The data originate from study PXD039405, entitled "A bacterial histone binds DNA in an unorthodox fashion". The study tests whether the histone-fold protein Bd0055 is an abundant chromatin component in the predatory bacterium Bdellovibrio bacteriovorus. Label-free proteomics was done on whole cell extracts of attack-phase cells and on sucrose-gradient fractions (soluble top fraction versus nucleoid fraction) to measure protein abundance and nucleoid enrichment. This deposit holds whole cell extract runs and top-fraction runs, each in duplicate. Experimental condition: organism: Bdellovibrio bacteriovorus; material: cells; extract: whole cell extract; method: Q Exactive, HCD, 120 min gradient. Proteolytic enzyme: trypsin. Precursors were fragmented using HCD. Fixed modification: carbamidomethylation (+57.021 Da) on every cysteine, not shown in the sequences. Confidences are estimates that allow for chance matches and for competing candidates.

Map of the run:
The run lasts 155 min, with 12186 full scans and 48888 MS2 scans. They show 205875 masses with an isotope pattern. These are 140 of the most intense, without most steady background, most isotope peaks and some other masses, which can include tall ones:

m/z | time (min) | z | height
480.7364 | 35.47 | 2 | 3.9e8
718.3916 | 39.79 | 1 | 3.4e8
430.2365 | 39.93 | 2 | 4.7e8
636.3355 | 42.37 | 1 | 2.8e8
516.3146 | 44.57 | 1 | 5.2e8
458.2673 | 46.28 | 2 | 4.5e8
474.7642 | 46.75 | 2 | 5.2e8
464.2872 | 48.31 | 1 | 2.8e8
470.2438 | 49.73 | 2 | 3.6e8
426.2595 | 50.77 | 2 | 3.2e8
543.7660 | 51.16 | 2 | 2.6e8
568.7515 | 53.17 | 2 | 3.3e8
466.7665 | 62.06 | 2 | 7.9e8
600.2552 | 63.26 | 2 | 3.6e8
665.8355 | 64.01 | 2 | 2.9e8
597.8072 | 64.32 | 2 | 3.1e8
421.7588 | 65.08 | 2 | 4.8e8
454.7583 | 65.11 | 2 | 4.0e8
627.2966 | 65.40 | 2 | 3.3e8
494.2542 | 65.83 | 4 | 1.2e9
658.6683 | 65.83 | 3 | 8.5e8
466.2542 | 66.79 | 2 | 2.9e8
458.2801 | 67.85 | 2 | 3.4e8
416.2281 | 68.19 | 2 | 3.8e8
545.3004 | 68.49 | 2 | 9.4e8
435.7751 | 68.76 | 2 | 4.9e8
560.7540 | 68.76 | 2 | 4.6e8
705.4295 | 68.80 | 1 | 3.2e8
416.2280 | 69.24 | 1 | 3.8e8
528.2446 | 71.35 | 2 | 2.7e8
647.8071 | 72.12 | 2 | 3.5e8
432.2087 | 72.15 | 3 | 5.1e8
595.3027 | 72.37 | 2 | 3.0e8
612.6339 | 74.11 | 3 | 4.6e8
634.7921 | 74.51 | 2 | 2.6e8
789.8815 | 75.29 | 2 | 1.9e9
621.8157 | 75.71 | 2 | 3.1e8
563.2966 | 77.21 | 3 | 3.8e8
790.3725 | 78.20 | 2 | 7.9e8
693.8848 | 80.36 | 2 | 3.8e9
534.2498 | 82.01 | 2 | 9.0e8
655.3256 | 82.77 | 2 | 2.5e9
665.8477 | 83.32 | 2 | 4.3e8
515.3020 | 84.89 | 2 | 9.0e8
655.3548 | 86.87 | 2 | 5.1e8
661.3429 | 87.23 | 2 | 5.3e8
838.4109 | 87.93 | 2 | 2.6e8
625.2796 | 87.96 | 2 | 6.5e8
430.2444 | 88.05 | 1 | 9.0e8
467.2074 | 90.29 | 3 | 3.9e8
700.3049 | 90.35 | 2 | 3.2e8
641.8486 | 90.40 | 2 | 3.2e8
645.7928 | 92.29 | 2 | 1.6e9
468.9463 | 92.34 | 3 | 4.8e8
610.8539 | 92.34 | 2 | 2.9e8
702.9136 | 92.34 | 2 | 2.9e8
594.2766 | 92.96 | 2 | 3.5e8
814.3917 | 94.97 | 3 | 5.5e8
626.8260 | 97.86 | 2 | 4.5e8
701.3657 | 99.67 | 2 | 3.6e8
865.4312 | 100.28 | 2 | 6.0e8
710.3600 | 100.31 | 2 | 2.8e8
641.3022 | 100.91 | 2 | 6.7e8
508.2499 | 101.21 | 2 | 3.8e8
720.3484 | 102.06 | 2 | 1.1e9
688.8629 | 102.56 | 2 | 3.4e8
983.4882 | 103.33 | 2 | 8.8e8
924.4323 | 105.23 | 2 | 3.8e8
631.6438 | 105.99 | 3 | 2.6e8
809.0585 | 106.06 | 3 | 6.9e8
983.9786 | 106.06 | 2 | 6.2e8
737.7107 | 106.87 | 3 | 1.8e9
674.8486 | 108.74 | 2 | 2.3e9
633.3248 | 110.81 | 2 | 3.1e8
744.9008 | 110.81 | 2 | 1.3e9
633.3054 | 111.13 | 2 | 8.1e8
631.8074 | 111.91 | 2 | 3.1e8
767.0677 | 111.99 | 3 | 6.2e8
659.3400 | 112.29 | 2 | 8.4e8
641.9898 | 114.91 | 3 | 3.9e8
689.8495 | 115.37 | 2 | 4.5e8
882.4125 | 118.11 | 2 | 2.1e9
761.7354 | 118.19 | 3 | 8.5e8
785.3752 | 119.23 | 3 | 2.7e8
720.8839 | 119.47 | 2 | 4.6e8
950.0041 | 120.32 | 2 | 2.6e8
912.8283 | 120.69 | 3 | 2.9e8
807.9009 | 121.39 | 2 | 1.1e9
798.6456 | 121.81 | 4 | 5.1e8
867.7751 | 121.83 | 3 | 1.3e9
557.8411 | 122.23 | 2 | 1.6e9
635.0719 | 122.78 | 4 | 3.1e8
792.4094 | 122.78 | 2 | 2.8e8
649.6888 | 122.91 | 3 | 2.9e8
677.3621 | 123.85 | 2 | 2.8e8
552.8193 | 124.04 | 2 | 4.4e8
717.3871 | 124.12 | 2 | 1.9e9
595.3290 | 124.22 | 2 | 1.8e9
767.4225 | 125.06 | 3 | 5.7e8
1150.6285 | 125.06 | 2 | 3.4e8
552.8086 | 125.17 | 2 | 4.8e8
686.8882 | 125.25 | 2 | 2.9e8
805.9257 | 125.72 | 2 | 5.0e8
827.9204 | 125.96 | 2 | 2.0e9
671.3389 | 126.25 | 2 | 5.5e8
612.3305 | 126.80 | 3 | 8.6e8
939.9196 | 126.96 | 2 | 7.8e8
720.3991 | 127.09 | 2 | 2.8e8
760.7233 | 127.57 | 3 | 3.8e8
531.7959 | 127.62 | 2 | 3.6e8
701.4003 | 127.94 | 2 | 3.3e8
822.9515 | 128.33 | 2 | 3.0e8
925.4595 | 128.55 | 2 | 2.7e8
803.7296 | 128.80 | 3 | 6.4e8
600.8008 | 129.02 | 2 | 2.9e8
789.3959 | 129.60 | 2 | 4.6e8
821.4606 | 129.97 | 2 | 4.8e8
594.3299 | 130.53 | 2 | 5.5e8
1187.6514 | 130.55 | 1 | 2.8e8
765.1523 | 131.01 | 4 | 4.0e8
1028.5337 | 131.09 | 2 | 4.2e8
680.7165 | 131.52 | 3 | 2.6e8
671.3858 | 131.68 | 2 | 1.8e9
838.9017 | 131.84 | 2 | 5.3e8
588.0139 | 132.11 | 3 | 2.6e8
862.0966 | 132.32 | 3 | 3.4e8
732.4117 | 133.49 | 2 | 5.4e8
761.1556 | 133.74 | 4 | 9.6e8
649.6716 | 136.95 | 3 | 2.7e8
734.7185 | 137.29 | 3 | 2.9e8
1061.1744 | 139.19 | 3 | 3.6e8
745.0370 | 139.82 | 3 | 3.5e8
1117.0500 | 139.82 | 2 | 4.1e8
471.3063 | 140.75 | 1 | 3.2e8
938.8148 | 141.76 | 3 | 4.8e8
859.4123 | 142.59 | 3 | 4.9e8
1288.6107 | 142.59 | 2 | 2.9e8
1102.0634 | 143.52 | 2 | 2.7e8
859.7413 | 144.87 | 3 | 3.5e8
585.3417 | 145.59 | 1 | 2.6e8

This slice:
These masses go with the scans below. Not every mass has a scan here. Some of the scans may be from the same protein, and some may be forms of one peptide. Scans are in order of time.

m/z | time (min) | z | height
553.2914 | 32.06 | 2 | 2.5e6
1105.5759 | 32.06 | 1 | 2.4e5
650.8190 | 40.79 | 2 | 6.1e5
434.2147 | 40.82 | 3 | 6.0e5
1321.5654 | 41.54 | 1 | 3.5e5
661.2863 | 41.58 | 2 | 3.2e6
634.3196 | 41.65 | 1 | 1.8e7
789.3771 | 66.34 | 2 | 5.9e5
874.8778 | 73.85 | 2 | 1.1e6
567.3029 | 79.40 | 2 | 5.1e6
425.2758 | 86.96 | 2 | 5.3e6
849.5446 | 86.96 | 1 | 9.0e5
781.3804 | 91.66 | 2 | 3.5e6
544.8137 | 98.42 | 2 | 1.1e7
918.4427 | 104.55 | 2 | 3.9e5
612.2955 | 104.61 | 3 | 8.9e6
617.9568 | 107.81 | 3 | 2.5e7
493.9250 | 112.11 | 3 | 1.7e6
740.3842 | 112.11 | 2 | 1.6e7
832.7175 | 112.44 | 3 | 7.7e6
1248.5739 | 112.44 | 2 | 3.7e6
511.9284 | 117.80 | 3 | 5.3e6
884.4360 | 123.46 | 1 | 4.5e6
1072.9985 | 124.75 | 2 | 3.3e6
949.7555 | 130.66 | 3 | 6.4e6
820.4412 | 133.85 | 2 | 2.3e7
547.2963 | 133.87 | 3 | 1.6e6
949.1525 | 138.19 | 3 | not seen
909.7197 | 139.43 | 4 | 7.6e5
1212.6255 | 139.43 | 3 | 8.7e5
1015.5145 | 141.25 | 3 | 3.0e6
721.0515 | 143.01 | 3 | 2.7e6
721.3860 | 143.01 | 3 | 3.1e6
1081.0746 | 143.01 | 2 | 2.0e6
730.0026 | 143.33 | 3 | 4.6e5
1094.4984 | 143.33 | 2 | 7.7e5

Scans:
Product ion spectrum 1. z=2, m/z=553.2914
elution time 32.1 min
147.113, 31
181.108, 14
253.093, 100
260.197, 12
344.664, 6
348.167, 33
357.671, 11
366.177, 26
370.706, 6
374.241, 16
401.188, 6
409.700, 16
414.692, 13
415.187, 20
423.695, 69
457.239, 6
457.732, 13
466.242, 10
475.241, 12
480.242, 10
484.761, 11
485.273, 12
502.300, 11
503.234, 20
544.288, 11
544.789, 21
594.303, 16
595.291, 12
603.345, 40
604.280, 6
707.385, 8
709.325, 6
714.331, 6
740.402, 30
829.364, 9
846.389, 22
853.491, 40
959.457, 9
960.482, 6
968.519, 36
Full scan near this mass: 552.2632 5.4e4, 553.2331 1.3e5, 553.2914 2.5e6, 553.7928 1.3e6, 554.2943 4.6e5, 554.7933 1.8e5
ID: HDLHTQNIK 99%
From: Signal transduction protein (Bd1971, Q6MLN6)
Fragment matches:
m/z 253.09: b2
m/z 423.70: b7^2+
m/z 603.35: y5
m/z 853.49: y7
m/z 968.52: y8
m/z 348.17: b3-H2O
m/z 147.11: y1
m/z 740.40: y6
m/z 366.18: b3
m/z 846.39: b7
m/z 415.19: b7-NH3^2+
m/z 503.23: b4
m/z 374.24: y3
m/z 414.69: b7-H2O^2+
m/z 260.20: y2
m/z 485.27: y4-NH3
m/z 475.24: a4
m/z 484.76: y8^2+
m/z 502.30: y4
m/z 357.67: b6-H2O^2+
m/z 544.29: parent-H2O^2+
m/z 480.24: b8^2+
m/z 829.36: b7-NH3
m/z 959.46: b8
m/z 370.71: y6^2+
m/z 604.28: b5
m/z 457.24: TQNI internal
m/z 714.33: b6-H2O

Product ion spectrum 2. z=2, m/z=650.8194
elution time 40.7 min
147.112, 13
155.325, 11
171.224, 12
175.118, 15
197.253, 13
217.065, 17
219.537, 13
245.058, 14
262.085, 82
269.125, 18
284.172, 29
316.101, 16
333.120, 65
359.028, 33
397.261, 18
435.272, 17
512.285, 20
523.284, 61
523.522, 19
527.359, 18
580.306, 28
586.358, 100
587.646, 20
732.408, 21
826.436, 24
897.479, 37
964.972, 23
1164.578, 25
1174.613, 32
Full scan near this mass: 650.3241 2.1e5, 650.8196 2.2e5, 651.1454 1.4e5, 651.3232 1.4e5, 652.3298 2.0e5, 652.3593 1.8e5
ID: M[+15.9949]NAAAQSVDIHK 99%
From: Signal transduction protein (Bd1971, Q6MLN6)
Fragment matches:
m/z 262.09: b2
m/z 333.12: b3
m/z 897.48: y8
m/z 284.17: y2
m/z 826.44: y7
m/z 512.29: y4
m/z 269.13: b3-CH4SO
m/z 397.26: y3
m/z 316.10: b3-NH3
m/z 245.06: b2-NH3
m/z 147.11: y1

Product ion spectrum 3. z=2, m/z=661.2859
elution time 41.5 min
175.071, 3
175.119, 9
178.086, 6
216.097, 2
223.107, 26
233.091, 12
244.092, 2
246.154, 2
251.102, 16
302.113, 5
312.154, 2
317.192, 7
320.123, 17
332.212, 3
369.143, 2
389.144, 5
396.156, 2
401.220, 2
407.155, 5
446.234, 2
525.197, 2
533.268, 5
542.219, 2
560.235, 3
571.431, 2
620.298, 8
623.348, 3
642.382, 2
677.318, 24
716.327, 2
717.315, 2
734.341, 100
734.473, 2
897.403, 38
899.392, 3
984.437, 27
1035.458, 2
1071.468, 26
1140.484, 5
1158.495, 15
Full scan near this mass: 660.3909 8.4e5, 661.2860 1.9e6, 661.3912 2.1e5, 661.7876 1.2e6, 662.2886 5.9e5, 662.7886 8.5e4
ID: YSSSYGGSSEAAR 99%
From: HTH cro/C1-type domain-containing protein (Bd1885, Q6MLW8)
Fragment matches:
m/z 734.34: y8
m/z 897.40: y9
m/z 984.44: y10
m/z 1071.47: y11
m/z 223.11: a2
m/z 677.32: y7
m/z 320.12: b3-H2O
m/z 251.10: b2
m/z 1158.50: y12
m/z 233.09: b2-H2O
m/z 175.12: y1
m/z 620.30: y6
m/z 317.19: y3
m/z 407.16: b4-H2O
m/z 533.27: y5
m/z 1140.48: y12-H2O
m/z 175.07: SS internal
m/z 717.32: y8-NH3
m/z 246.15: y2
m/z 446.23: y4
m/z 716.33: y8-H2O

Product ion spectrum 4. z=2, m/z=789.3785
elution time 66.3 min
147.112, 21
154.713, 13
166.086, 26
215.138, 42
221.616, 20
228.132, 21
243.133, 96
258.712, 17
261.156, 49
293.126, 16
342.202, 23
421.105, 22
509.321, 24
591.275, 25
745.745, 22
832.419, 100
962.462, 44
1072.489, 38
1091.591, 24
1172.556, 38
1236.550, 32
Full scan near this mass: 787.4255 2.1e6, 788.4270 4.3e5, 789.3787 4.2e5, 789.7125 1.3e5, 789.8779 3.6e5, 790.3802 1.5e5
ID: LEVM[+15.9949]QELQNSENK 99%
From: HTH cro/C1-type domain-containing protein (Bd1885, Q6MLW8)
Fragment matches:
m/z 832.42: y7
m/z 243.13: b2
m/z 261.16: y2
m/z 215.14: a2
m/z 1172.56: y10-CH4SO
m/z 1072.49: y9-NH3
m/z 1236.55: y10
m/z 591.28: y5
m/z 342.20: b3
m/z 147.11: y1

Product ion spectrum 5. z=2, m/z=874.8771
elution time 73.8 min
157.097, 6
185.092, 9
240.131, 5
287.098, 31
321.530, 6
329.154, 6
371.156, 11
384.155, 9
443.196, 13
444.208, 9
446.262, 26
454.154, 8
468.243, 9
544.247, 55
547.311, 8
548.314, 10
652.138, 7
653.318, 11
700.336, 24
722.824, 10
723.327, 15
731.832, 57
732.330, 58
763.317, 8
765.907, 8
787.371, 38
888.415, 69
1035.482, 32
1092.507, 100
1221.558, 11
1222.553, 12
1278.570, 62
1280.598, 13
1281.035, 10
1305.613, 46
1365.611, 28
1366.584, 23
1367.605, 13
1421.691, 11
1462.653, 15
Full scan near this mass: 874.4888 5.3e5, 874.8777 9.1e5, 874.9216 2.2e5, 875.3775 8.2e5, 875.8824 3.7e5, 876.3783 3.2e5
ID: no peptide assigned

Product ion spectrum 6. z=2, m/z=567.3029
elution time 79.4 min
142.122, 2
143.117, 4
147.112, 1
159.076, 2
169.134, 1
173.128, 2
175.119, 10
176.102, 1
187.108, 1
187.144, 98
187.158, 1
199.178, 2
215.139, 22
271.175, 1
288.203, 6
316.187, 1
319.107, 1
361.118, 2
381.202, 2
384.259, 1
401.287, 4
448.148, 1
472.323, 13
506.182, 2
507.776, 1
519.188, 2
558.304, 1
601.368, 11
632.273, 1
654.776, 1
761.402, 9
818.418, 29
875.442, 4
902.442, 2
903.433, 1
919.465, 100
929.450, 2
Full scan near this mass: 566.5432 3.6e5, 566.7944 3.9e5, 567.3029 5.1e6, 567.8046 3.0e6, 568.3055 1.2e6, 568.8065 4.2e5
ID: TITGCEALLR 99%
From: Signal transduction protein (Bd1971, Q6MLN6)
Fragment matches:
m/z 919.47: y8
m/z 187.14: a2
m/z 818.42: y7
m/z 215.14: b2
m/z 472.32: y4
m/z 601.37: y5
m/z 175.12: y1
m/z 761.40: y6
m/z 288.20: y2
m/z 401.29: y3
m/z 902.44: y8-NH3
m/z 381.20: y6^2+
m/z 159.08: TG internal
m/z 361.12: CEA internal
m/z 319.11: TGC internal
m/z 316.19: b3
m/z 271.18: y2-NH3
m/z 448.15: TGCE internal
m/z 384.26: y3-NH3
m/z 507.78: y9-H2O^2+

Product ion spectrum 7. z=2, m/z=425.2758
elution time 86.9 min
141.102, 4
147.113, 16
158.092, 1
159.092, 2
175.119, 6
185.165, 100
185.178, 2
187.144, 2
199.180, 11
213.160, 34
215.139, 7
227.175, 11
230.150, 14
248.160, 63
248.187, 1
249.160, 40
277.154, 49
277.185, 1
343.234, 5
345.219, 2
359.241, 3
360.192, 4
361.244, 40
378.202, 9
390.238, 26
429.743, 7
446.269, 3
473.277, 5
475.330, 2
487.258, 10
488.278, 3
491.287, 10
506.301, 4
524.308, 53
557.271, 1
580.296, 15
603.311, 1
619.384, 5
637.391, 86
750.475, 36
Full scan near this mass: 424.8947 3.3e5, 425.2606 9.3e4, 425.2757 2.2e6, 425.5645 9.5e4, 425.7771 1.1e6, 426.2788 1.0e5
ID: VLIYLTK 99%
From: Signal transduction protein (Bd1971, Q6MLN6)
Fragment matches:
m/z 185.17: a2
m/z 637.39: y5
m/z 248.16: y2
m/z 524.31: y4
m/z 277.15: IY internal
m/z 361.24: y3
m/z 249.16: IY-CO internal
m/z 750.48: y6
m/z 213.16: b2
m/z 390.24: LIY internal
m/z 147.11: y1
m/z 230.15: y2-H2O
m/z 199.18: LI-CO internal
m/z 227.18: LI internal
m/z 491.29: IYLT internal
m/z 378.20: YLT internal
m/z 215.14: LT internal
m/z 343.23: y3-H2O
m/z 619.38: y5-H2O
m/z 360.19: YLT-H2O internal
m/z 506.30: y4-H2O
m/z 187.14: LT-CO internal

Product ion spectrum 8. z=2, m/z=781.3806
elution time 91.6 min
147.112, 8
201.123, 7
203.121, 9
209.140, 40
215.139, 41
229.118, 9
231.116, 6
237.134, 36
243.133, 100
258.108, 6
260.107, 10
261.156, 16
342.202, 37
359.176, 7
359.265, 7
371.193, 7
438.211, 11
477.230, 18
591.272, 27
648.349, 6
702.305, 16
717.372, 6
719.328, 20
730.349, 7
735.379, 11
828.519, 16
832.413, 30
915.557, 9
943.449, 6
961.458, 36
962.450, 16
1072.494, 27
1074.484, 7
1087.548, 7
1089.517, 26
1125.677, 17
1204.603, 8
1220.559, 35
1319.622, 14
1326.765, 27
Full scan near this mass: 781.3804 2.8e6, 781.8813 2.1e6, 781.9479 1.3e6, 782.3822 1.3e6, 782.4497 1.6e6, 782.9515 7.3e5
Compared with scan 4, the neutral mass is about 16.00 Da lighter. The peaks in common include scan 4's b2, b3, y1, y2, y5 and y7. Moved by the same mass: that scan's y10 to 1220.56.
ID: LEVMQELQNSENK 99%
From: HTH cro/C1-type domain-containing protein (Bd1885, Q6MLW8)
Fragment matches:
m/z 243.13: b2
m/z 215.14: a2
m/z 342.20: b3
m/z 961.46: y8
m/z 1220.56: y10
m/z 832.41: y7
m/z 591.27: y5
m/z 1072.49: y9-NH3
m/z 1089.52: y9
m/z 719.33: y6
m/z 477.23: y4
m/z 702.31: y6-NH3
m/z 261.16: y2
m/z 1319.62: y11
m/z 260.11: MQ internal
m/z 229.12: EV internal
m/z 203.12: VM-CO internal
m/z 147.11: y1
m/z 359.18: VMQ internal
m/z 201.12: EV-CO internal
m/z 730.35: b6
m/z 371.19: QEL internal
m/z 943.45: y8-H2O
m/z 258.11: QE internal
m/z 231.12: VM internal
Looks chimeric with: HVSNPLSPVSSVLVK (2+), giving b2 237.13, y3 359.27, b4 438.21, b6 648.35, b7 735.38, y8 828.52, y13 1326.77

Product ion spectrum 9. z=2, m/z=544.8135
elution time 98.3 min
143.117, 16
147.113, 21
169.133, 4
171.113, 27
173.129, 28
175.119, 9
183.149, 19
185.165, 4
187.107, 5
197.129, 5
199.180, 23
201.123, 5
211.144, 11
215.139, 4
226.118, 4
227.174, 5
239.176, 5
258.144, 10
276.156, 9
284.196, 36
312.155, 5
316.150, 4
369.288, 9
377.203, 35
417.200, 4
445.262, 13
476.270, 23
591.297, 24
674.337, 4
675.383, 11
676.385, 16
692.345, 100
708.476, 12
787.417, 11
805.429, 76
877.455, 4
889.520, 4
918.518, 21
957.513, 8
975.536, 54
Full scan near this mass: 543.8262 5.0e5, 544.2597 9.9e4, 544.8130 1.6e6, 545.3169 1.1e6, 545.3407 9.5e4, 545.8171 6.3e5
ID: LGLLTDVTEK 99%
From: HTH cro/C1-type domain-containing protein (Bd1885, Q6MLW8)
Fragment matches:
m/z 692.35: y6
m/z 805.43: y7
m/z 975.54: y9
m/z 284.20: b3
m/z 377.20: y3
m/z 173.13: VT-CO internal
m/z 171.11: b2
m/z 591.30: y5
m/z 199.18: LL-CO internal
m/z 476.27: y4
m/z 147.11: y1
m/z 918.52: y8
m/z 143.12: a2
m/z 787.42: y7-H2O
m/z 258.14: y2-H2O
m/z 276.16: y2
m/z 201.12: VT internal
m/z 227.17: LL internal
m/z 197.13: LT-H2O internal
m/z 316.15: TDV internal
m/z 417.20: TDVT internal
m/z 674.34: y6-H2O
m/z 215.14: LT internal

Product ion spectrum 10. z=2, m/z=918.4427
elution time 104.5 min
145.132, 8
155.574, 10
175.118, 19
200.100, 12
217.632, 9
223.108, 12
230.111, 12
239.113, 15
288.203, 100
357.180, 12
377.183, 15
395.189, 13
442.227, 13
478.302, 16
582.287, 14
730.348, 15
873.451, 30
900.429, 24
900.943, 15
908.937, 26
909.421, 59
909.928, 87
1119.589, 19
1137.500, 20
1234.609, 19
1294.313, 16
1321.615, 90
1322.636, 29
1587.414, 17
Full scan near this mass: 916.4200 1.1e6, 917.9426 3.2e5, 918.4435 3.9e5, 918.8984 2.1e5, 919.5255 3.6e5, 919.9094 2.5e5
ID: QFTHSDFVNNLEDLR picked at isotope +1 99%
From: Signal transduction protein (Bd1971, Q6MLN6)
Fragment matches:
m/z 288.20: y2
m/z 1321.62: y11
m/z 909.93: parent-NH3^2+ isotope
m/z 909.42: parent-NH3^2+
m/z 873.45: y7
m/z 908.94: parent-H2O^2+
m/z 175.12: y1
m/z 1119.59: y9
m/z 1234.61: y10
m/z 377.18: b3
m/z 239.11: TH internal
m/z 357.18: NLE internal

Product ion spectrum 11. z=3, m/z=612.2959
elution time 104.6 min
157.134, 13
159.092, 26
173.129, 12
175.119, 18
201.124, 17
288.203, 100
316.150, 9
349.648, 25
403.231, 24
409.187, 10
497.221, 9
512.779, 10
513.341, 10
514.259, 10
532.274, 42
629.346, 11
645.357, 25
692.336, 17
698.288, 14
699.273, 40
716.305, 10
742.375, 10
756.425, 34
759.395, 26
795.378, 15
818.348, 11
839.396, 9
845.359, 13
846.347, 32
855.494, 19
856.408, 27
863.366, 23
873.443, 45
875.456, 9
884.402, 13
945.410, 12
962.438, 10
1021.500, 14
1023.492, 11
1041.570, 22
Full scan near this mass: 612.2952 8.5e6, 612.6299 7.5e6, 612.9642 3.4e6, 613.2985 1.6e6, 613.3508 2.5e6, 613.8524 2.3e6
ID: QFTHSDFVNNLEDLR 99%
From: Signal transduction protein (Bd1971, Q6MLN6)
Fragment matches:
m/z 288.20: y2
m/z 873.44: y7
m/z 532.27: y4
m/z 699.27: b6-NH3
m/z 846.35: b7-NH3
m/z 759.40: y6
m/z 349.65: b6-H2O^2+
m/z 645.36: y5
m/z 403.23: y3
m/z 863.37: b7
m/z 175.12: y1
m/z 698.29: b6-H2O
m/z 845.36: b7-H2O
m/z 945.41: b8-NH3
m/z 962.44: b8
m/z 716.31: b6
m/z 742.38: y6-NH3
m/z 514.26: y4-H2O

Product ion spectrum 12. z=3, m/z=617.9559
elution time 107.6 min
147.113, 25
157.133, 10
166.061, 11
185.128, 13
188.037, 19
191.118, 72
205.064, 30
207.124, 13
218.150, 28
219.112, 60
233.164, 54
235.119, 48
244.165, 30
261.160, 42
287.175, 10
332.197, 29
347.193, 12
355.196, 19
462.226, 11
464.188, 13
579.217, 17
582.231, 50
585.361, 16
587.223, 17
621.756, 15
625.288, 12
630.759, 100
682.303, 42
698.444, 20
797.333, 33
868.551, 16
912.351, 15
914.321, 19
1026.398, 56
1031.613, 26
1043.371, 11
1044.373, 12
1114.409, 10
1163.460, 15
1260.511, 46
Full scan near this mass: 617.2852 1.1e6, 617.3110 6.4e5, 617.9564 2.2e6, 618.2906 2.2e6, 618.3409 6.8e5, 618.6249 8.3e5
ID: unassigned

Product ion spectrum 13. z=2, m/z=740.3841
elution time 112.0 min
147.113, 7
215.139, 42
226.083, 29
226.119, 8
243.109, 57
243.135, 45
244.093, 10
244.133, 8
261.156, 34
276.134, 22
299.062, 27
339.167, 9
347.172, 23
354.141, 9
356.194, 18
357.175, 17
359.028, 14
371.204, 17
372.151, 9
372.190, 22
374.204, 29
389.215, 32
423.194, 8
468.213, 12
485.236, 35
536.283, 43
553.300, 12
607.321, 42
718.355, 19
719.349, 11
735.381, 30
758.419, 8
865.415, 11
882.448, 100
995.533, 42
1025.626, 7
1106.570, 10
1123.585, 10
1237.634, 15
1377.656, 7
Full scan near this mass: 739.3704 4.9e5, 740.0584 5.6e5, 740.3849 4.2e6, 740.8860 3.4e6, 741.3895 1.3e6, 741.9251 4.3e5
ID: LENQIFQAFQNK 99%
From: Signal transduction protein (Bd1971, Q6MLN6)
Fragment matches:
m/z 882.45: y7
m/z 243.11: NQ internal
m/z 243.14: b2
m/z 536.28: y4
m/z 995.53: y8
m/z 215.14: a2
m/z 607.32: y5
m/z 485.24: b4
m/z 261.16: y2
m/z 389.22: y3
m/z 735.38: y6
m/z 226.08: EN-H2O internal
m/z 347.17: FQA internal
m/z 372.19: y3-NH3
m/z 276.13: FQ internal
m/z 718.36: y6-NH3
m/z 356.19: NQI internal
m/z 357.18: b3
m/z 371.20: y3-H2O
m/z 1237.63: y10
m/z 468.21: b4-NH3
m/z 865.42: y7-NH3
m/z 1106.57: y9-NH3
m/z 244.09: EN internal
m/z 1123.59: y9
m/z 372.15: ENQ internal
m/z 354.14: ENQ-H2O internal
m/z 339.17: b3-H2O
m/z 244.13: y2-NH3
m/z 147.11: y1

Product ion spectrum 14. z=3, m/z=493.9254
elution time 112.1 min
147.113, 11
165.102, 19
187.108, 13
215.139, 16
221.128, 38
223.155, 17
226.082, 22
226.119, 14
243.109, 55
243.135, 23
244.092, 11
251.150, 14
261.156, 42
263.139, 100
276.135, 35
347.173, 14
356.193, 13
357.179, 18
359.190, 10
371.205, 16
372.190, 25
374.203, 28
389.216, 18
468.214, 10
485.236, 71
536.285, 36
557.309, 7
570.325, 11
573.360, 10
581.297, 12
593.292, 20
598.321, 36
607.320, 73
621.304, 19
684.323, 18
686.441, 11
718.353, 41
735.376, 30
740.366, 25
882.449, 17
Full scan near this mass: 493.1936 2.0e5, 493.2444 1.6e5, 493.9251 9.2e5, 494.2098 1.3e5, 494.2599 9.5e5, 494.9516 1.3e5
The same neutral mass as scan 13, at another charge and at about the same time. Recurring here: that scan's b4, y1, y2, y3, y4, y5, y6 and y7.
ID: LENQIFQAFQNK 99%
From: Signal transduction protein (Bd1971, Q6MLN6)
Fragment matches:
m/z 607.32: y5
m/z 485.24: b4
m/z 243.11: NQ internal
m/z 261.16: y2
m/z 718.35: y6-NH3
m/z 536.29: y4
m/z 598.32: b5
m/z 276.14: FQ internal
m/z 735.38: y6
m/z 372.19: y3-NH3
m/z 243.14: b2
m/z 226.08: EN-H2O internal
m/z 389.22: y3
m/z 357.18: b3
m/z 882.45: y7
m/z 371.21: y3-H2O
m/z 215.14: a2
m/z 347.17: FQA internal
m/z 356.19: NQI internal
m/z 581.30: b5-NH3
m/z 147.11: y1
m/z 570.33: a5
m/z 244.09: EN internal
m/z 468.21: b4-NH3

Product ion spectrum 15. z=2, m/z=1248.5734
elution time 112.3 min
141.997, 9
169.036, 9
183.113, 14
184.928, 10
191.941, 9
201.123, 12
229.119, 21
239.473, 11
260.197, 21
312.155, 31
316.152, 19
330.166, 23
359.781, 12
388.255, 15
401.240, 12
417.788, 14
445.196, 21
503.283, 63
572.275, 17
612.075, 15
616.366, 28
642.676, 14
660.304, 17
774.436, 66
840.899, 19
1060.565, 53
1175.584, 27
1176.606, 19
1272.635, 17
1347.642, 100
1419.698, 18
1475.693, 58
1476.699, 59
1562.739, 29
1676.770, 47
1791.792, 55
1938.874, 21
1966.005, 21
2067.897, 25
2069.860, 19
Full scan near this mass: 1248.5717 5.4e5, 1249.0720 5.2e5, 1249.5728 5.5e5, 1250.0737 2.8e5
ID: ISEVEFDNSGAGDDGTQSALDQIK 99%
From: Signal transduction protein (Bd1971, Q6MLN6)
Fragment matches:
m/z 1347.64: y13
m/z 774.44: y7
m/z 503.28: y4
m/z 1476.70: y15 isotope
m/z 1475.69: y15
m/z 1791.79: y18
m/z 1060.57: y10
m/z 1676.77: y17
m/z 312.16: b3-H2O
m/z 1562.74: y16
m/z 616.37: y5
m/z 1175.58: y11
m/z 2067.90: y20
m/z 330.17: b3
m/z 229.12: EV internal
m/z 445.20: SEVE internal
m/z 260.20: y2
m/z 1938.87: y19
m/z 316.15: SEV internal
m/z 388.26: y3
m/z 183.11: b2-H2O
m/z 201.12: b2

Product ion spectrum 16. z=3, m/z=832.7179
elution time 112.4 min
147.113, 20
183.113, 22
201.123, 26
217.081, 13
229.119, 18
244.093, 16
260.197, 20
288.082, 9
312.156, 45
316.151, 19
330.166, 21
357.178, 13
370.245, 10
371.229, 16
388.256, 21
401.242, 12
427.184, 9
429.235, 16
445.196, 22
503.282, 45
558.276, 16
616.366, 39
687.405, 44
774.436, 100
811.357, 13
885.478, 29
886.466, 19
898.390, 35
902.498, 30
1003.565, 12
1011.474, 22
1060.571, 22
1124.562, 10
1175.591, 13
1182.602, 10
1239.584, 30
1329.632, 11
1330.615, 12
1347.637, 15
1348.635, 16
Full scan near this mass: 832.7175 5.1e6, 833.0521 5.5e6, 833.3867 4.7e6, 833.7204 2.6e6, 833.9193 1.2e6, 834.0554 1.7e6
Same neutral mass as scan 15, at another charge and at about the same time. The peaks in common include that scan's y2, y3, y4, y5, y7, y10, y11 and y13.
ID: ISEVEFDNSGAGDDGTQSALDQIK 99%
From: Signal transduction protein (Bd1971, Q6MLN6)
Fragment matches:
m/z 774.44: y7
m/z 312.16: b3-H2O
m/z 503.28: y4
m/z 687.41: y6
m/z 616.37: y5
m/z 902.50: y8
m/z 885.48: y8-NH3
m/z 201.12: b2
m/z 445.20: SEVE internal
m/z 183.11: b2-H2O
m/z 1060.57: y10
m/z 330.17: b3
m/z 388.26: y3
m/z 260.20: y2
m/z 147.11: y1
m/z 316.15: SEV internal
m/z 229.12: EV internal
m/z 371.23: y3-NH3
m/z 1348.64: y13 isotope
m/z 244.09: DQ internal
m/z 558.28: b5
m/z 429.24: b4
m/z 1347.64: y13
m/z 217.08: SE internal
m/z 357.18: LDQ internal
m/z 1175.59: y11
m/z 1330.62: y13-NH3
m/z 401.24: a4
m/z 1329.63: y13-H2O
m/z 370.25: y3-H2O
m/z 288.08: GDD internal

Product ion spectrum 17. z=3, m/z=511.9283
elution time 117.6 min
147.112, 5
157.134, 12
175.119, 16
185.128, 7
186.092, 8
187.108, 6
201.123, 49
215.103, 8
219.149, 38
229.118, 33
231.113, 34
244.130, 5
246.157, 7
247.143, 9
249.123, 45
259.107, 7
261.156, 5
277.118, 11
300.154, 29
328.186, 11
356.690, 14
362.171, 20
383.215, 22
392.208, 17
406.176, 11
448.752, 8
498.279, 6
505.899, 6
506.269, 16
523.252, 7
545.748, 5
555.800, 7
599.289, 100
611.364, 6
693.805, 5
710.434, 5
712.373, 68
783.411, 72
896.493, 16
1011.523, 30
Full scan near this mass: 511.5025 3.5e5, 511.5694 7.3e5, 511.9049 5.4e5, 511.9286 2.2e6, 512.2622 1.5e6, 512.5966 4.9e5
ID: EFFVDLALSEHAR 99%
From: HTH cro/C1-type domain-containing protein (Bd1885, Q6MLW8)
Fragment matches:
m/z 599.29: y5
m/z 783.41: y7
m/z 712.37: y6
m/z 201.12: LS internal
m/z 249.12: a2
m/z 219.15: FV-CO internal
m/z 229.12: DL internal
m/z 1011.52: y9
m/z 300.15: DLA internal
m/z 383.22: y3
m/z 362.17: FVD internal
m/z 392.21: y7^2+
m/z 896.49: y8
m/z 506.27: y9^2+
m/z 175.12: y1
m/z 356.69: y6^2+
m/z 157.13: LA-CO internal
m/z 277.12: b2
m/z 406.18: b3-H2O
m/z 328.19: VDL internal
m/z 247.14: FV internal
m/z 448.75: y8^2+
m/z 215.10: VD internal
m/z 246.16: y2
m/z 185.13: LA internal
m/z 259.11: b2-H2O
m/z 523.25: b4
m/z 555.80: y10^2+
m/z 187.11: VD-CO internal

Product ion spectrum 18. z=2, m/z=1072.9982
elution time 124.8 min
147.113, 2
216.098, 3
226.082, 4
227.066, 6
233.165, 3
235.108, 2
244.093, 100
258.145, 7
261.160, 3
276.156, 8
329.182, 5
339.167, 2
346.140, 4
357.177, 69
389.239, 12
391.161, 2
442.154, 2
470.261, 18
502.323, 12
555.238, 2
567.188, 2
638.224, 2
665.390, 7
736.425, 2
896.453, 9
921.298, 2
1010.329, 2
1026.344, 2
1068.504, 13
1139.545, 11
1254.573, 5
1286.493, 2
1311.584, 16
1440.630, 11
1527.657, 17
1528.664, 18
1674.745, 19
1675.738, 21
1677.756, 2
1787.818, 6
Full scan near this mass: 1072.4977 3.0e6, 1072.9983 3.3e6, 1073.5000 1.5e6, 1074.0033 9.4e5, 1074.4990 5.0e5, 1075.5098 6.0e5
ID: DQIIFSEGDAGDCAYIIEK picked at isotope +1 99%
From: Signal transduction protein (Bd1971, Q6MLN6)
Fragment matches:
m/z 244.09: b2
m/z 357.18: b3
m/z 1675.74: y15 isotope
m/z 1674.75: y15
m/z 1528.66: y14 isotope
m/z 470.26: b4
m/z 1527.66: y14
m/z 1311.58: y12
m/z 1068.50: y9
m/z 502.32: y4
m/z 389.24: y3
m/z 1139.55: y10
m/z 1440.63: y13
m/z 896.45: y7
m/z 276.16: y2
m/z 258.15: y2-H2O
m/z 665.39: y5
m/z 227.07: b2-NH3
m/z 1787.82: y16
m/z 329.18: a3
m/z 1254.57: y11
m/z 226.08: b2-H2O
m/z 216.10: a2
m/z 233.17: IF-CO internal
m/z 261.16: IF internal
m/z 736.43: y6
m/z 147.11: y1
m/z 339.17: b3-H2O
m/z 235.11: FS internal

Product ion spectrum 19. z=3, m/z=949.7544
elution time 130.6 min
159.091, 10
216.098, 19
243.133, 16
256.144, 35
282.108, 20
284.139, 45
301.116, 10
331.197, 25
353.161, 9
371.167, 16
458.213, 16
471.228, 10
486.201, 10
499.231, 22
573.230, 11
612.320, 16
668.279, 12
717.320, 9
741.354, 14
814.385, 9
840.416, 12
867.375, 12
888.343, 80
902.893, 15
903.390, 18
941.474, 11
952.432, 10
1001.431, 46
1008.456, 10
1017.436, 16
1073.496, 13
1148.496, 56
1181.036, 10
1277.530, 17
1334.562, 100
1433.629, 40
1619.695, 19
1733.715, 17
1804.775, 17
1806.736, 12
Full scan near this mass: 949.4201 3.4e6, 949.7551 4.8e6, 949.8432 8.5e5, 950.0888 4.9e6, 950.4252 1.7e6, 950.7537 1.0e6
ID: no peptide assigned

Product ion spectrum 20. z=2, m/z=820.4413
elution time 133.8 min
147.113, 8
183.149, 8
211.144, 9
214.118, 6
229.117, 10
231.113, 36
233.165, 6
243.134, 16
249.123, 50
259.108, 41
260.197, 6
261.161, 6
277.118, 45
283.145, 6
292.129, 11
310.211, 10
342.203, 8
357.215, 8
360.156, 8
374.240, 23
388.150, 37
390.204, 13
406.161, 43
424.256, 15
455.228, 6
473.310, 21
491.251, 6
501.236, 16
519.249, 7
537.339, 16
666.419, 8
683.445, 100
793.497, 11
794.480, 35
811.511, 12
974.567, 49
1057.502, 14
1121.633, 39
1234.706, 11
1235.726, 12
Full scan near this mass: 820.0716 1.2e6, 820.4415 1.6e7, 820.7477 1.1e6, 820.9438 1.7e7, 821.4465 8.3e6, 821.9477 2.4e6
ID: EFELFYQPIVNLK 99%
From: Signal transduction protein (Bd1971, Q6MLN6)
Fragment matches:
m/z 683.45: y6
m/z 249.12: a2
m/z 974.57: y8
m/z 277.12: b2
m/z 406.16: b3
m/z 259.11: b2-H2O
m/z 1121.63: y9
m/z 388.15: b3-H2O
m/z 794.48: y7-NH3
m/z 374.24: y3
m/z 473.31: y4
m/z 243.13: EL internal
m/z 537.34: PIVNL internal
m/z 501.24: b4-H2O
m/z 424.26: PIVN internal
m/z 390.20: FEL internal
m/z 811.51: y7
m/z 292.13: YQ internal
m/z 310.21: PIV internal
m/z 211.14: PI internal
m/z 147.11: y1
m/z 666.42: y6-NH3
m/z 183.15: PI-CO internal
m/z 357.22: y3-NH3
m/z 519.25: b4
m/z 261.16: LF internal
m/z 260.20: y2
m/z 214.12: VN internal
m/z 233.17: LF-CO internal
m/z 491.25: a4

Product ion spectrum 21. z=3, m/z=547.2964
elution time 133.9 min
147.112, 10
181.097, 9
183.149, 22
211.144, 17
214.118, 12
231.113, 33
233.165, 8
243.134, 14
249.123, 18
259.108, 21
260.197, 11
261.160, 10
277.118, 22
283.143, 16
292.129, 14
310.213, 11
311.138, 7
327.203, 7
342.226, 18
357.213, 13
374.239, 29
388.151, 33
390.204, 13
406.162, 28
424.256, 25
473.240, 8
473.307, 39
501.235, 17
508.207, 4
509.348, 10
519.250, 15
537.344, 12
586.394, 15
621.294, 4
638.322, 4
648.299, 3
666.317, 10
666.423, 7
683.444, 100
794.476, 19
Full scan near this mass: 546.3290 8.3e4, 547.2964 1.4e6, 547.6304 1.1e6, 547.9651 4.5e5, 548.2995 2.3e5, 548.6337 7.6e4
The same neutral mass as scan 20, in a different charge state and at about the same time. The peaks in common include scan 20's b2, b3, b4, y1, y2, y3, y4 and y6.
ID: EFELFYQPIVNLK 99%
From: Signal transduction protein (Bd1971, Q6MLN6)
Fragment matches:
m/z 683.44: y6
m/z 473.31: y4
m/z 388.15: b3-H2O
m/z 374.24: y3
m/z 406.16: b3
m/z 424.26: PIVN internal
m/z 277.12: b2
m/z 183.15: PI-CO internal
m/z 259.11: b2-H2O
m/z 794.48: y7-NH3
m/z 249.12: a2
m/z 342.23: y6^2+
m/z 211.14: PI internal
m/z 501.24: b4-H2O
m/z 283.14: FY-CO internal
m/z 586.39: y5
m/z 519.25: b4
m/z 243.13: EL internal
m/z 292.13: YQ internal
m/z 390.20: FEL internal
m/z 357.21: y3-NH3
m/z 214.12: VN internal
m/z 310.21: PIV internal
m/z 260.20: y2
m/z 666.32: b5
m/z 261.16: LF internal
m/z 147.11: y1
m/z 233.17: LF-CO internal
m/z 327.20: IVN internal
m/z 666.42: y6-NH3
m/z 311.14: FY internal
m/z 638.32: a5
m/z 648.30: b5-H2O

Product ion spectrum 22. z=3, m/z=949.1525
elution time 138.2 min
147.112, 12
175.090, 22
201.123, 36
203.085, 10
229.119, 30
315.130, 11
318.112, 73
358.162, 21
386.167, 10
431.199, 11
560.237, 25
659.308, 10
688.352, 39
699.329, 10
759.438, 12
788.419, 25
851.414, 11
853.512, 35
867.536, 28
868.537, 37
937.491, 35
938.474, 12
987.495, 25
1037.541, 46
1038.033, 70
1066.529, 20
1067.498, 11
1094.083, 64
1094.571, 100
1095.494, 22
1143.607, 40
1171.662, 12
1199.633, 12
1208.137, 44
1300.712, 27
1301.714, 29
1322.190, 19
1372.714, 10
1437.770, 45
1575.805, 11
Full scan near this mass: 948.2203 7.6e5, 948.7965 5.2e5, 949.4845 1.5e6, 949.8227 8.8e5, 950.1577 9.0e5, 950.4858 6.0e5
ID: AMDIEVIAEGIEHHEEALVLETLGAR 90%
From: Signal transduction protein (Bd1971, Q6MLN6)
Fragment matches:
m/z 318.11: b3
m/z 1094.08: y20^2+
m/z 1037.54: y19^2+
m/z 1437.77: y13
m/z 1208.14: y22^2+
m/z 1143.61: y21^2+
m/z 201.12: DI-CO internal
m/z 937.49: y17^2+
m/z 229.12: DI internal
m/z 1301.71: y12 isotope
m/z 1300.71: y12
m/z 560.24: b5
m/z 175.09: a2
m/z 358.16: DIE internal
m/z 1322.19: y24^2+
m/z 1199.63: y22-NH3^2+
m/z 1171.66: y11
m/z 759.44: y7
m/z 431.20: b4
m/z 203.09: b2
m/z 659.31: b6

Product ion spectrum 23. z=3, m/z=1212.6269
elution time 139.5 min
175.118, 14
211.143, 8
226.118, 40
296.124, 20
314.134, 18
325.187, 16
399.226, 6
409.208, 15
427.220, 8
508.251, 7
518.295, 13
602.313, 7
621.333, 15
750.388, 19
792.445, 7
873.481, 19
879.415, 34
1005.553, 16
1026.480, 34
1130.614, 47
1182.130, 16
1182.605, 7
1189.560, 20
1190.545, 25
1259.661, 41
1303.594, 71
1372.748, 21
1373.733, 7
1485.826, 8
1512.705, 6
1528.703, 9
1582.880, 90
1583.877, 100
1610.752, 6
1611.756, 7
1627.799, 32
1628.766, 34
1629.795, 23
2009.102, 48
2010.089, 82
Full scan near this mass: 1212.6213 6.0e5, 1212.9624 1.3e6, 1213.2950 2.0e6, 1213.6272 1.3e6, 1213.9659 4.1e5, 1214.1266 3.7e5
ID: AIHDALEEFYNPQVPESLPLLEGSLQNLETLR 99%
From: Predicted hydrolase of the HAD superfamily (Bd3427, Q6MHV7)
Fragment matches:
m/z 1583.88: y14 isotope
m/z 1582.88: y14
m/z 2010.09: y18 isotope
m/z 1303.59: b11
m/z 2009.10: y18
m/z 1130.61: y10
m/z 1259.66: y11
m/z 226.12: PQ internal
m/z 879.42: b8
m/z 1026.48: b9
m/z 1627.80: b14
m/z 1372.75: y12
m/z 296.12: PES-H2O internal
m/z 1189.56: b10
m/z 873.48: y7
m/z 750.39: b7
m/z 314.13: PES internal
m/z 325.19: PQV internal
m/z 621.33: b6
m/z 175.12: y1
m/z 518.30: y4
m/z 1528.70: b13
m/z 1485.83: y13
m/z 427.22: PESL internal
m/z 211.14: LP internal
m/z 1611.76: b14-NH3 isotope
m/z 508.25: b5
m/z 1610.75: b14-NH3

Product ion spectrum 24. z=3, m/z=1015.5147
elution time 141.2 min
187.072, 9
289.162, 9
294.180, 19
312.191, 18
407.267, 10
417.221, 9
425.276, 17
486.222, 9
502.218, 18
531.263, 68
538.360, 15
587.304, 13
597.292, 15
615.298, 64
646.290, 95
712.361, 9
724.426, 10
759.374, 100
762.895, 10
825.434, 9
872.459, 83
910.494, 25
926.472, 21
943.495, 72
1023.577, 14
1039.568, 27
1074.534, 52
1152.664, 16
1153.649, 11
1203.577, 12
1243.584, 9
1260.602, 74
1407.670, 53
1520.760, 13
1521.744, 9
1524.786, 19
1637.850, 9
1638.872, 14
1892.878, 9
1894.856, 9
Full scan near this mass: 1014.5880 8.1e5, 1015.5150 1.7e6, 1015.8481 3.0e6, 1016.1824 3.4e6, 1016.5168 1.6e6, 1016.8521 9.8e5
ID: DKEEIPLTILGEGEIFGEMALIDNQNR 99%
From: Signal transduction protein (Bd1971, Q6MLN6)
Fragment matches:
m/z 759.37: y6
m/z 646.29: y5
m/z 872.46: y7
m/z 1260.60: y11
m/z 943.50: y8
m/z 531.26: y4
m/z 615.30: b5
m/z 1407.67: y12
m/z 1074.53: y9
m/z 1039.57: b9
m/z 1524.79: b14
m/z 294.18: PLT-H2O internal
m/z 502.22: b4
m/z 312.19: PLT internal
m/z 425.28: IPLT internal
m/z 597.29: b5-H2O
m/z 538.36: PLTIL internal
m/z 587.30: a5
m/z 1520.76: y13
m/z 1203.58: y10
m/z 762.90: b14^2+
m/z 825.43: b7
m/z 1637.85: b15
m/z 1892.88: y17
m/z 417.22: y3
m/z 1243.58: y11-NH3
m/z 289.16: y2
m/z 187.07: GE internal

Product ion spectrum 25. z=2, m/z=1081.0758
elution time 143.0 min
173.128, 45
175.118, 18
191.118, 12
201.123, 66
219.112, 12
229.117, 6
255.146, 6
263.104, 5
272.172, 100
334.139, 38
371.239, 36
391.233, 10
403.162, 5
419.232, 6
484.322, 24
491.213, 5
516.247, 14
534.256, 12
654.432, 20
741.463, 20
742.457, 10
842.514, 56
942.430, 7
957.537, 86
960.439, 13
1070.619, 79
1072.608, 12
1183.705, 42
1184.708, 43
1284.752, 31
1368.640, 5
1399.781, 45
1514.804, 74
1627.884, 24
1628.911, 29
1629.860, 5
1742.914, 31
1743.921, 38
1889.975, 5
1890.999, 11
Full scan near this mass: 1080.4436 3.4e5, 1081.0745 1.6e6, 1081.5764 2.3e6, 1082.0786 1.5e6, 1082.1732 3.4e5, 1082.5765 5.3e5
ID: SIAFDLDDTLLDTSGLLVPR 99%
From: Predicted hydrolase of the HAD superfamily (Bd3427, Q6MHV7)
Fragment matches:
m/z 272.17: y2
m/z 957.54: y9
m/z 1070.62: y10
m/z 1514.80: y14
m/z 201.12: b2
m/z 842.51: y8
m/z 173.13: a2
m/z 1399.78: y13
m/z 1184.71: y11 isotope
m/z 1183.71: y11
m/z 1743.92: y16 isotope
m/z 334.14: AFD internal
m/z 371.24: y3
m/z 1742.91: y16
m/z 1284.75: y12
m/z 1627.88: y15
m/z 484.32: y4
m/z 741.46: y7
m/z 654.43: y6
m/z 175.12: y1
m/z 516.25: b5-H2O
m/z 960.44: b9-H2O
m/z 191.12: AF-CO internal
m/z 534.26: b5
m/z 219.11: AF internal
m/z 391.23: a4
m/z 229.12: DL internal
m/z 419.23: b4
m/z 255.15: y2-NH3
m/z 491.21: FDLD internal
m/z 263.10: FD internal
m/z 1889.98: b18

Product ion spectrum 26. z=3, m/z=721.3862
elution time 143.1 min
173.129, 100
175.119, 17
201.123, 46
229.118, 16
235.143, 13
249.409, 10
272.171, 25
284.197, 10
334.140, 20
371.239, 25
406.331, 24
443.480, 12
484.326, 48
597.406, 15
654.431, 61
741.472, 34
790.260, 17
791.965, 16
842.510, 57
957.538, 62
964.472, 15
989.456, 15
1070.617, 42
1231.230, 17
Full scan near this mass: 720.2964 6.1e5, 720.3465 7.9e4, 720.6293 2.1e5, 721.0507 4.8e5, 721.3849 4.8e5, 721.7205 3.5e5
ID: SIAFDLDDTLLDTSGLLVPR picked at isotope +1 99%
From: Predicted hydrolase of the HAD superfamily (Bd3427, Q6MHV7)
Fragment matches:
m/z 173.13: a2
m/z 957.54: y9
m/z 654.43: y6
m/z 842.51: y8
m/z 484.33: y4
m/z 201.12: b2
m/z 1070.62: y10
m/z 741.47: y7
m/z 272.17: y2
m/z 371.24: y3
m/z 334.14: AFD internal
m/z 175.12: y1
m/z 229.12: DL internal
m/z 597.41: y5
m/z 284.20: GLL internal

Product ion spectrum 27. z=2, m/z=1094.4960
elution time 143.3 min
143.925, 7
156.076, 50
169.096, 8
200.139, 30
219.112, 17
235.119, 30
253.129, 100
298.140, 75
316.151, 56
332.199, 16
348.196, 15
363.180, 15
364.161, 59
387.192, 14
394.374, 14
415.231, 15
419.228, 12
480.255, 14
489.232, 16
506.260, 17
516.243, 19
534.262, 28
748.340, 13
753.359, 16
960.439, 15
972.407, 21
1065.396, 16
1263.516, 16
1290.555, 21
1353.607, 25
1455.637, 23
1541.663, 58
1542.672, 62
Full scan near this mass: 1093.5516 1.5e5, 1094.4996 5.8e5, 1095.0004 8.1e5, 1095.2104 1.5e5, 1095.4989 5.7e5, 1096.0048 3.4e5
ID: DSLFALSTSFFEM[+15.9949]TDVQPH 85%
From: HTH cro/C1-type domain-containing protein (Bd1885, Q6MLW8)
Fragment matches:
m/z 253.13: y2
m/z 298.14: b3-H2O
m/z 1542.67: y13 isotope
m/z 364.16: y3-NH3
m/z 1541.66: y13
m/z 316.15: b3
m/z 156.08: y1
m/z 235.12: y2-H2O
m/z 534.26: b5
m/z 972.41: y8
m/z 516.24: b5-H2O
m/z 506.26: a5
m/z 219.11: FA internal
m/z 332.20: LFA internal
m/z 363.18: y3-H2O
m/z 480.26: y4
m/z 419.23: SLFA internal

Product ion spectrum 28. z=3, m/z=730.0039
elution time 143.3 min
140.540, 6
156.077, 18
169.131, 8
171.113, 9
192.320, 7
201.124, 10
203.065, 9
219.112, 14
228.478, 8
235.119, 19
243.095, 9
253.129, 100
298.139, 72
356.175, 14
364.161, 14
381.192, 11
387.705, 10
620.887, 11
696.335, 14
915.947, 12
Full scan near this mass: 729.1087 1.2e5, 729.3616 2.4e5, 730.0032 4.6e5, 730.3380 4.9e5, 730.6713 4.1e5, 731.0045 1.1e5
ID: DSLFALSTSFFEM[+15.9949]TDVQPH 90%
From: HTH cro/C1-type domain-containing protein (Bd1885, Q6MLW8)
Fragment matches:
m/z 253.13: y2
m/z 298.14: y5^2+
m/z 235.12: y2-H2O
m/z 156.08: y1
m/z 696.34: y6
m/z 219.11: FA internal
m/z 364.16: y3-NH3
m/z 381.19: y3
m/z 201.12: SL internal
m/z 203.07: b2

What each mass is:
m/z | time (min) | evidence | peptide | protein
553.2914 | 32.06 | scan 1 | HDLHTQNIK | Signal transduction protein (Q6MLN6)
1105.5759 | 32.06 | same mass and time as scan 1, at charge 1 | HDLHTQNIK | Signal transduction protein (Q6MLN6)
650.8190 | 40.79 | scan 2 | M[+15.9949]NAAAQSVDIHK | Signal transduction protein (Q6MLN6)
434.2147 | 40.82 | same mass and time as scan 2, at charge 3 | M[+15.9949]NAAAQSVDIHK | Signal transduction protein (Q6MLN6)
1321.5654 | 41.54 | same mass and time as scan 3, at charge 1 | YSSSYGGSSEAAR | HTH cro/C1-type domain-containing protein (Q6MLW8)
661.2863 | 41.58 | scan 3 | YSSSYGGSSEAAR | HTH cro/C1-type domain-containing protein (Q6MLW8)
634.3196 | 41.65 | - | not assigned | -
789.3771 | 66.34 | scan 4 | LEVM[+15.9949]QELQNSENK | HTH cro/C1-type domain-containing protein (Q6MLW8)
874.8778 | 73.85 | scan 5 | not assigned | -
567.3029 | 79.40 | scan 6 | TITGCEALLR | Signal transduction protein (Q6MLN6)
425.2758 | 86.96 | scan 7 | VLIYLTK | Signal transduction protein (Q6MLN6)
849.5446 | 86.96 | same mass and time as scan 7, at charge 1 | VLIYLTK | Signal transduction protein (Q6MLN6)
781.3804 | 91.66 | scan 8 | LEVMQELQNSENK | HTH cro/C1-type domain-containing protein (Q6MLW8)
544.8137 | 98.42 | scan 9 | LGLLTDVTEK | HTH cro/C1-type domain-containing protein (Q6MLW8)
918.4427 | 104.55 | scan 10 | QFTHSDFVNNLEDLR picked at isotope +1 | Signal transduction protein (Q6MLN6)
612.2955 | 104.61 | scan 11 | QFTHSDFVNNLEDLR | Signal transduction protein (Q6MLN6)
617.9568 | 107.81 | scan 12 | not assigned | -
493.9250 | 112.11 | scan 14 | LENQIFQAFQNK | Signal transduction protein (Q6MLN6)
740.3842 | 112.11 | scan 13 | LENQIFQAFQNK | Signal transduction protein (Q6MLN6)
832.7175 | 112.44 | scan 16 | ISEVEFDNSGAGDDGTQSALDQIK | Signal transduction protein (Q6MLN6)
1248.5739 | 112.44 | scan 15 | ISEVEFDNSGAGDDGTQSALDQIK | Signal transduction protein (Q6MLN6)
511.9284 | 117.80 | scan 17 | EFFVDLALSEHAR | HTH cro/C1-type domain-containing protein (Q6MLW8)
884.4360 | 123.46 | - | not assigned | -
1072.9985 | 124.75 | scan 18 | DQIIFSEGDAGDCAYIIEK picked at isotope +1 | Signal transduction protein (Q6MLN6)
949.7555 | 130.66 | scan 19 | not assigned | -
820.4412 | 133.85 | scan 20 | EFELFYQPIVNLK | Signal transduction protein (Q6MLN6)
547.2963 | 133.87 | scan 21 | EFELFYQPIVNLK | Signal transduction protein (Q6MLN6)
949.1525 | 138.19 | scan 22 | AMDIEVIAEGIEHHEEALVLETLGAR | Signal transduction protein (Q6MLN6)
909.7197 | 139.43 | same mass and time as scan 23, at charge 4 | AIHDALEEFYNPQVPESLPLLEGSLQNLETLR | Predicted hydrolase of the HAD superfamily (Q6MHV7)
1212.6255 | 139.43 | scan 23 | AIHDALEEFYNPQVPESLPLLEGSLQNLETLR | Predicted hydrolase of the HAD superfamily (Q6MHV7)
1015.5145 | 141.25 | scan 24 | DKEEIPLTILGEGEIFGEMALIDNQNR | Signal transduction protein (Q6MLN6)
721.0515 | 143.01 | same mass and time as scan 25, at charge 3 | SIAFDLDDTLLDTSGLLVPR | Predicted hydrolase of the HAD superfamily (Q6MHV7)
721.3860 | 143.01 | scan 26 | SIAFDLDDTLLDTSGLLVPR picked at isotope +1 | Predicted hydrolase of the HAD superfamily (Q6MHV7)
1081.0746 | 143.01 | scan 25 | SIAFDLDDTLLDTSGLLVPR | Predicted hydrolase of the HAD superfamily (Q6MHV7)
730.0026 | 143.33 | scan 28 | DSLFALSTSFFEM[+15.9949]TDVQPH | HTH cro/C1-type domain-containing protein (Q6MLW8)
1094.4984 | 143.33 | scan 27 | DSLFALSTSFFEM[+15.9949]TDVQPH | HTH cro/C1-type domain-containing protein (Q6MLW8)

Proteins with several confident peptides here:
- Scans 1, 2, 6, 7, 10, 11, 13, 14, 15, 16, 18, 20, 21, 22 and 24: 11 peptides of Signal transduction protein (Bd1971, Q6MLN6). These scans cover residues 1-31, 34-67, 122-170, 173-182, 250-264, 267-275 and 355-380 of its 400 residues.
- Scans 3, 4, 8, 9, 17, 27 and 28: 5 peptides of HTH cro/C1-type domain-containing protein (Bd1885, Q6MLW8). These scans cover residues 71-83, 141-150, 176-188 and 236-267 of its 267 residues.
- Scans 23, 25 and 26: 2 peptides of Predicted hydrolase of the HAD superfamily (Bd3427, Q6MHV7). These scans cover residues 6-25 and 78-109 of its 227 residues.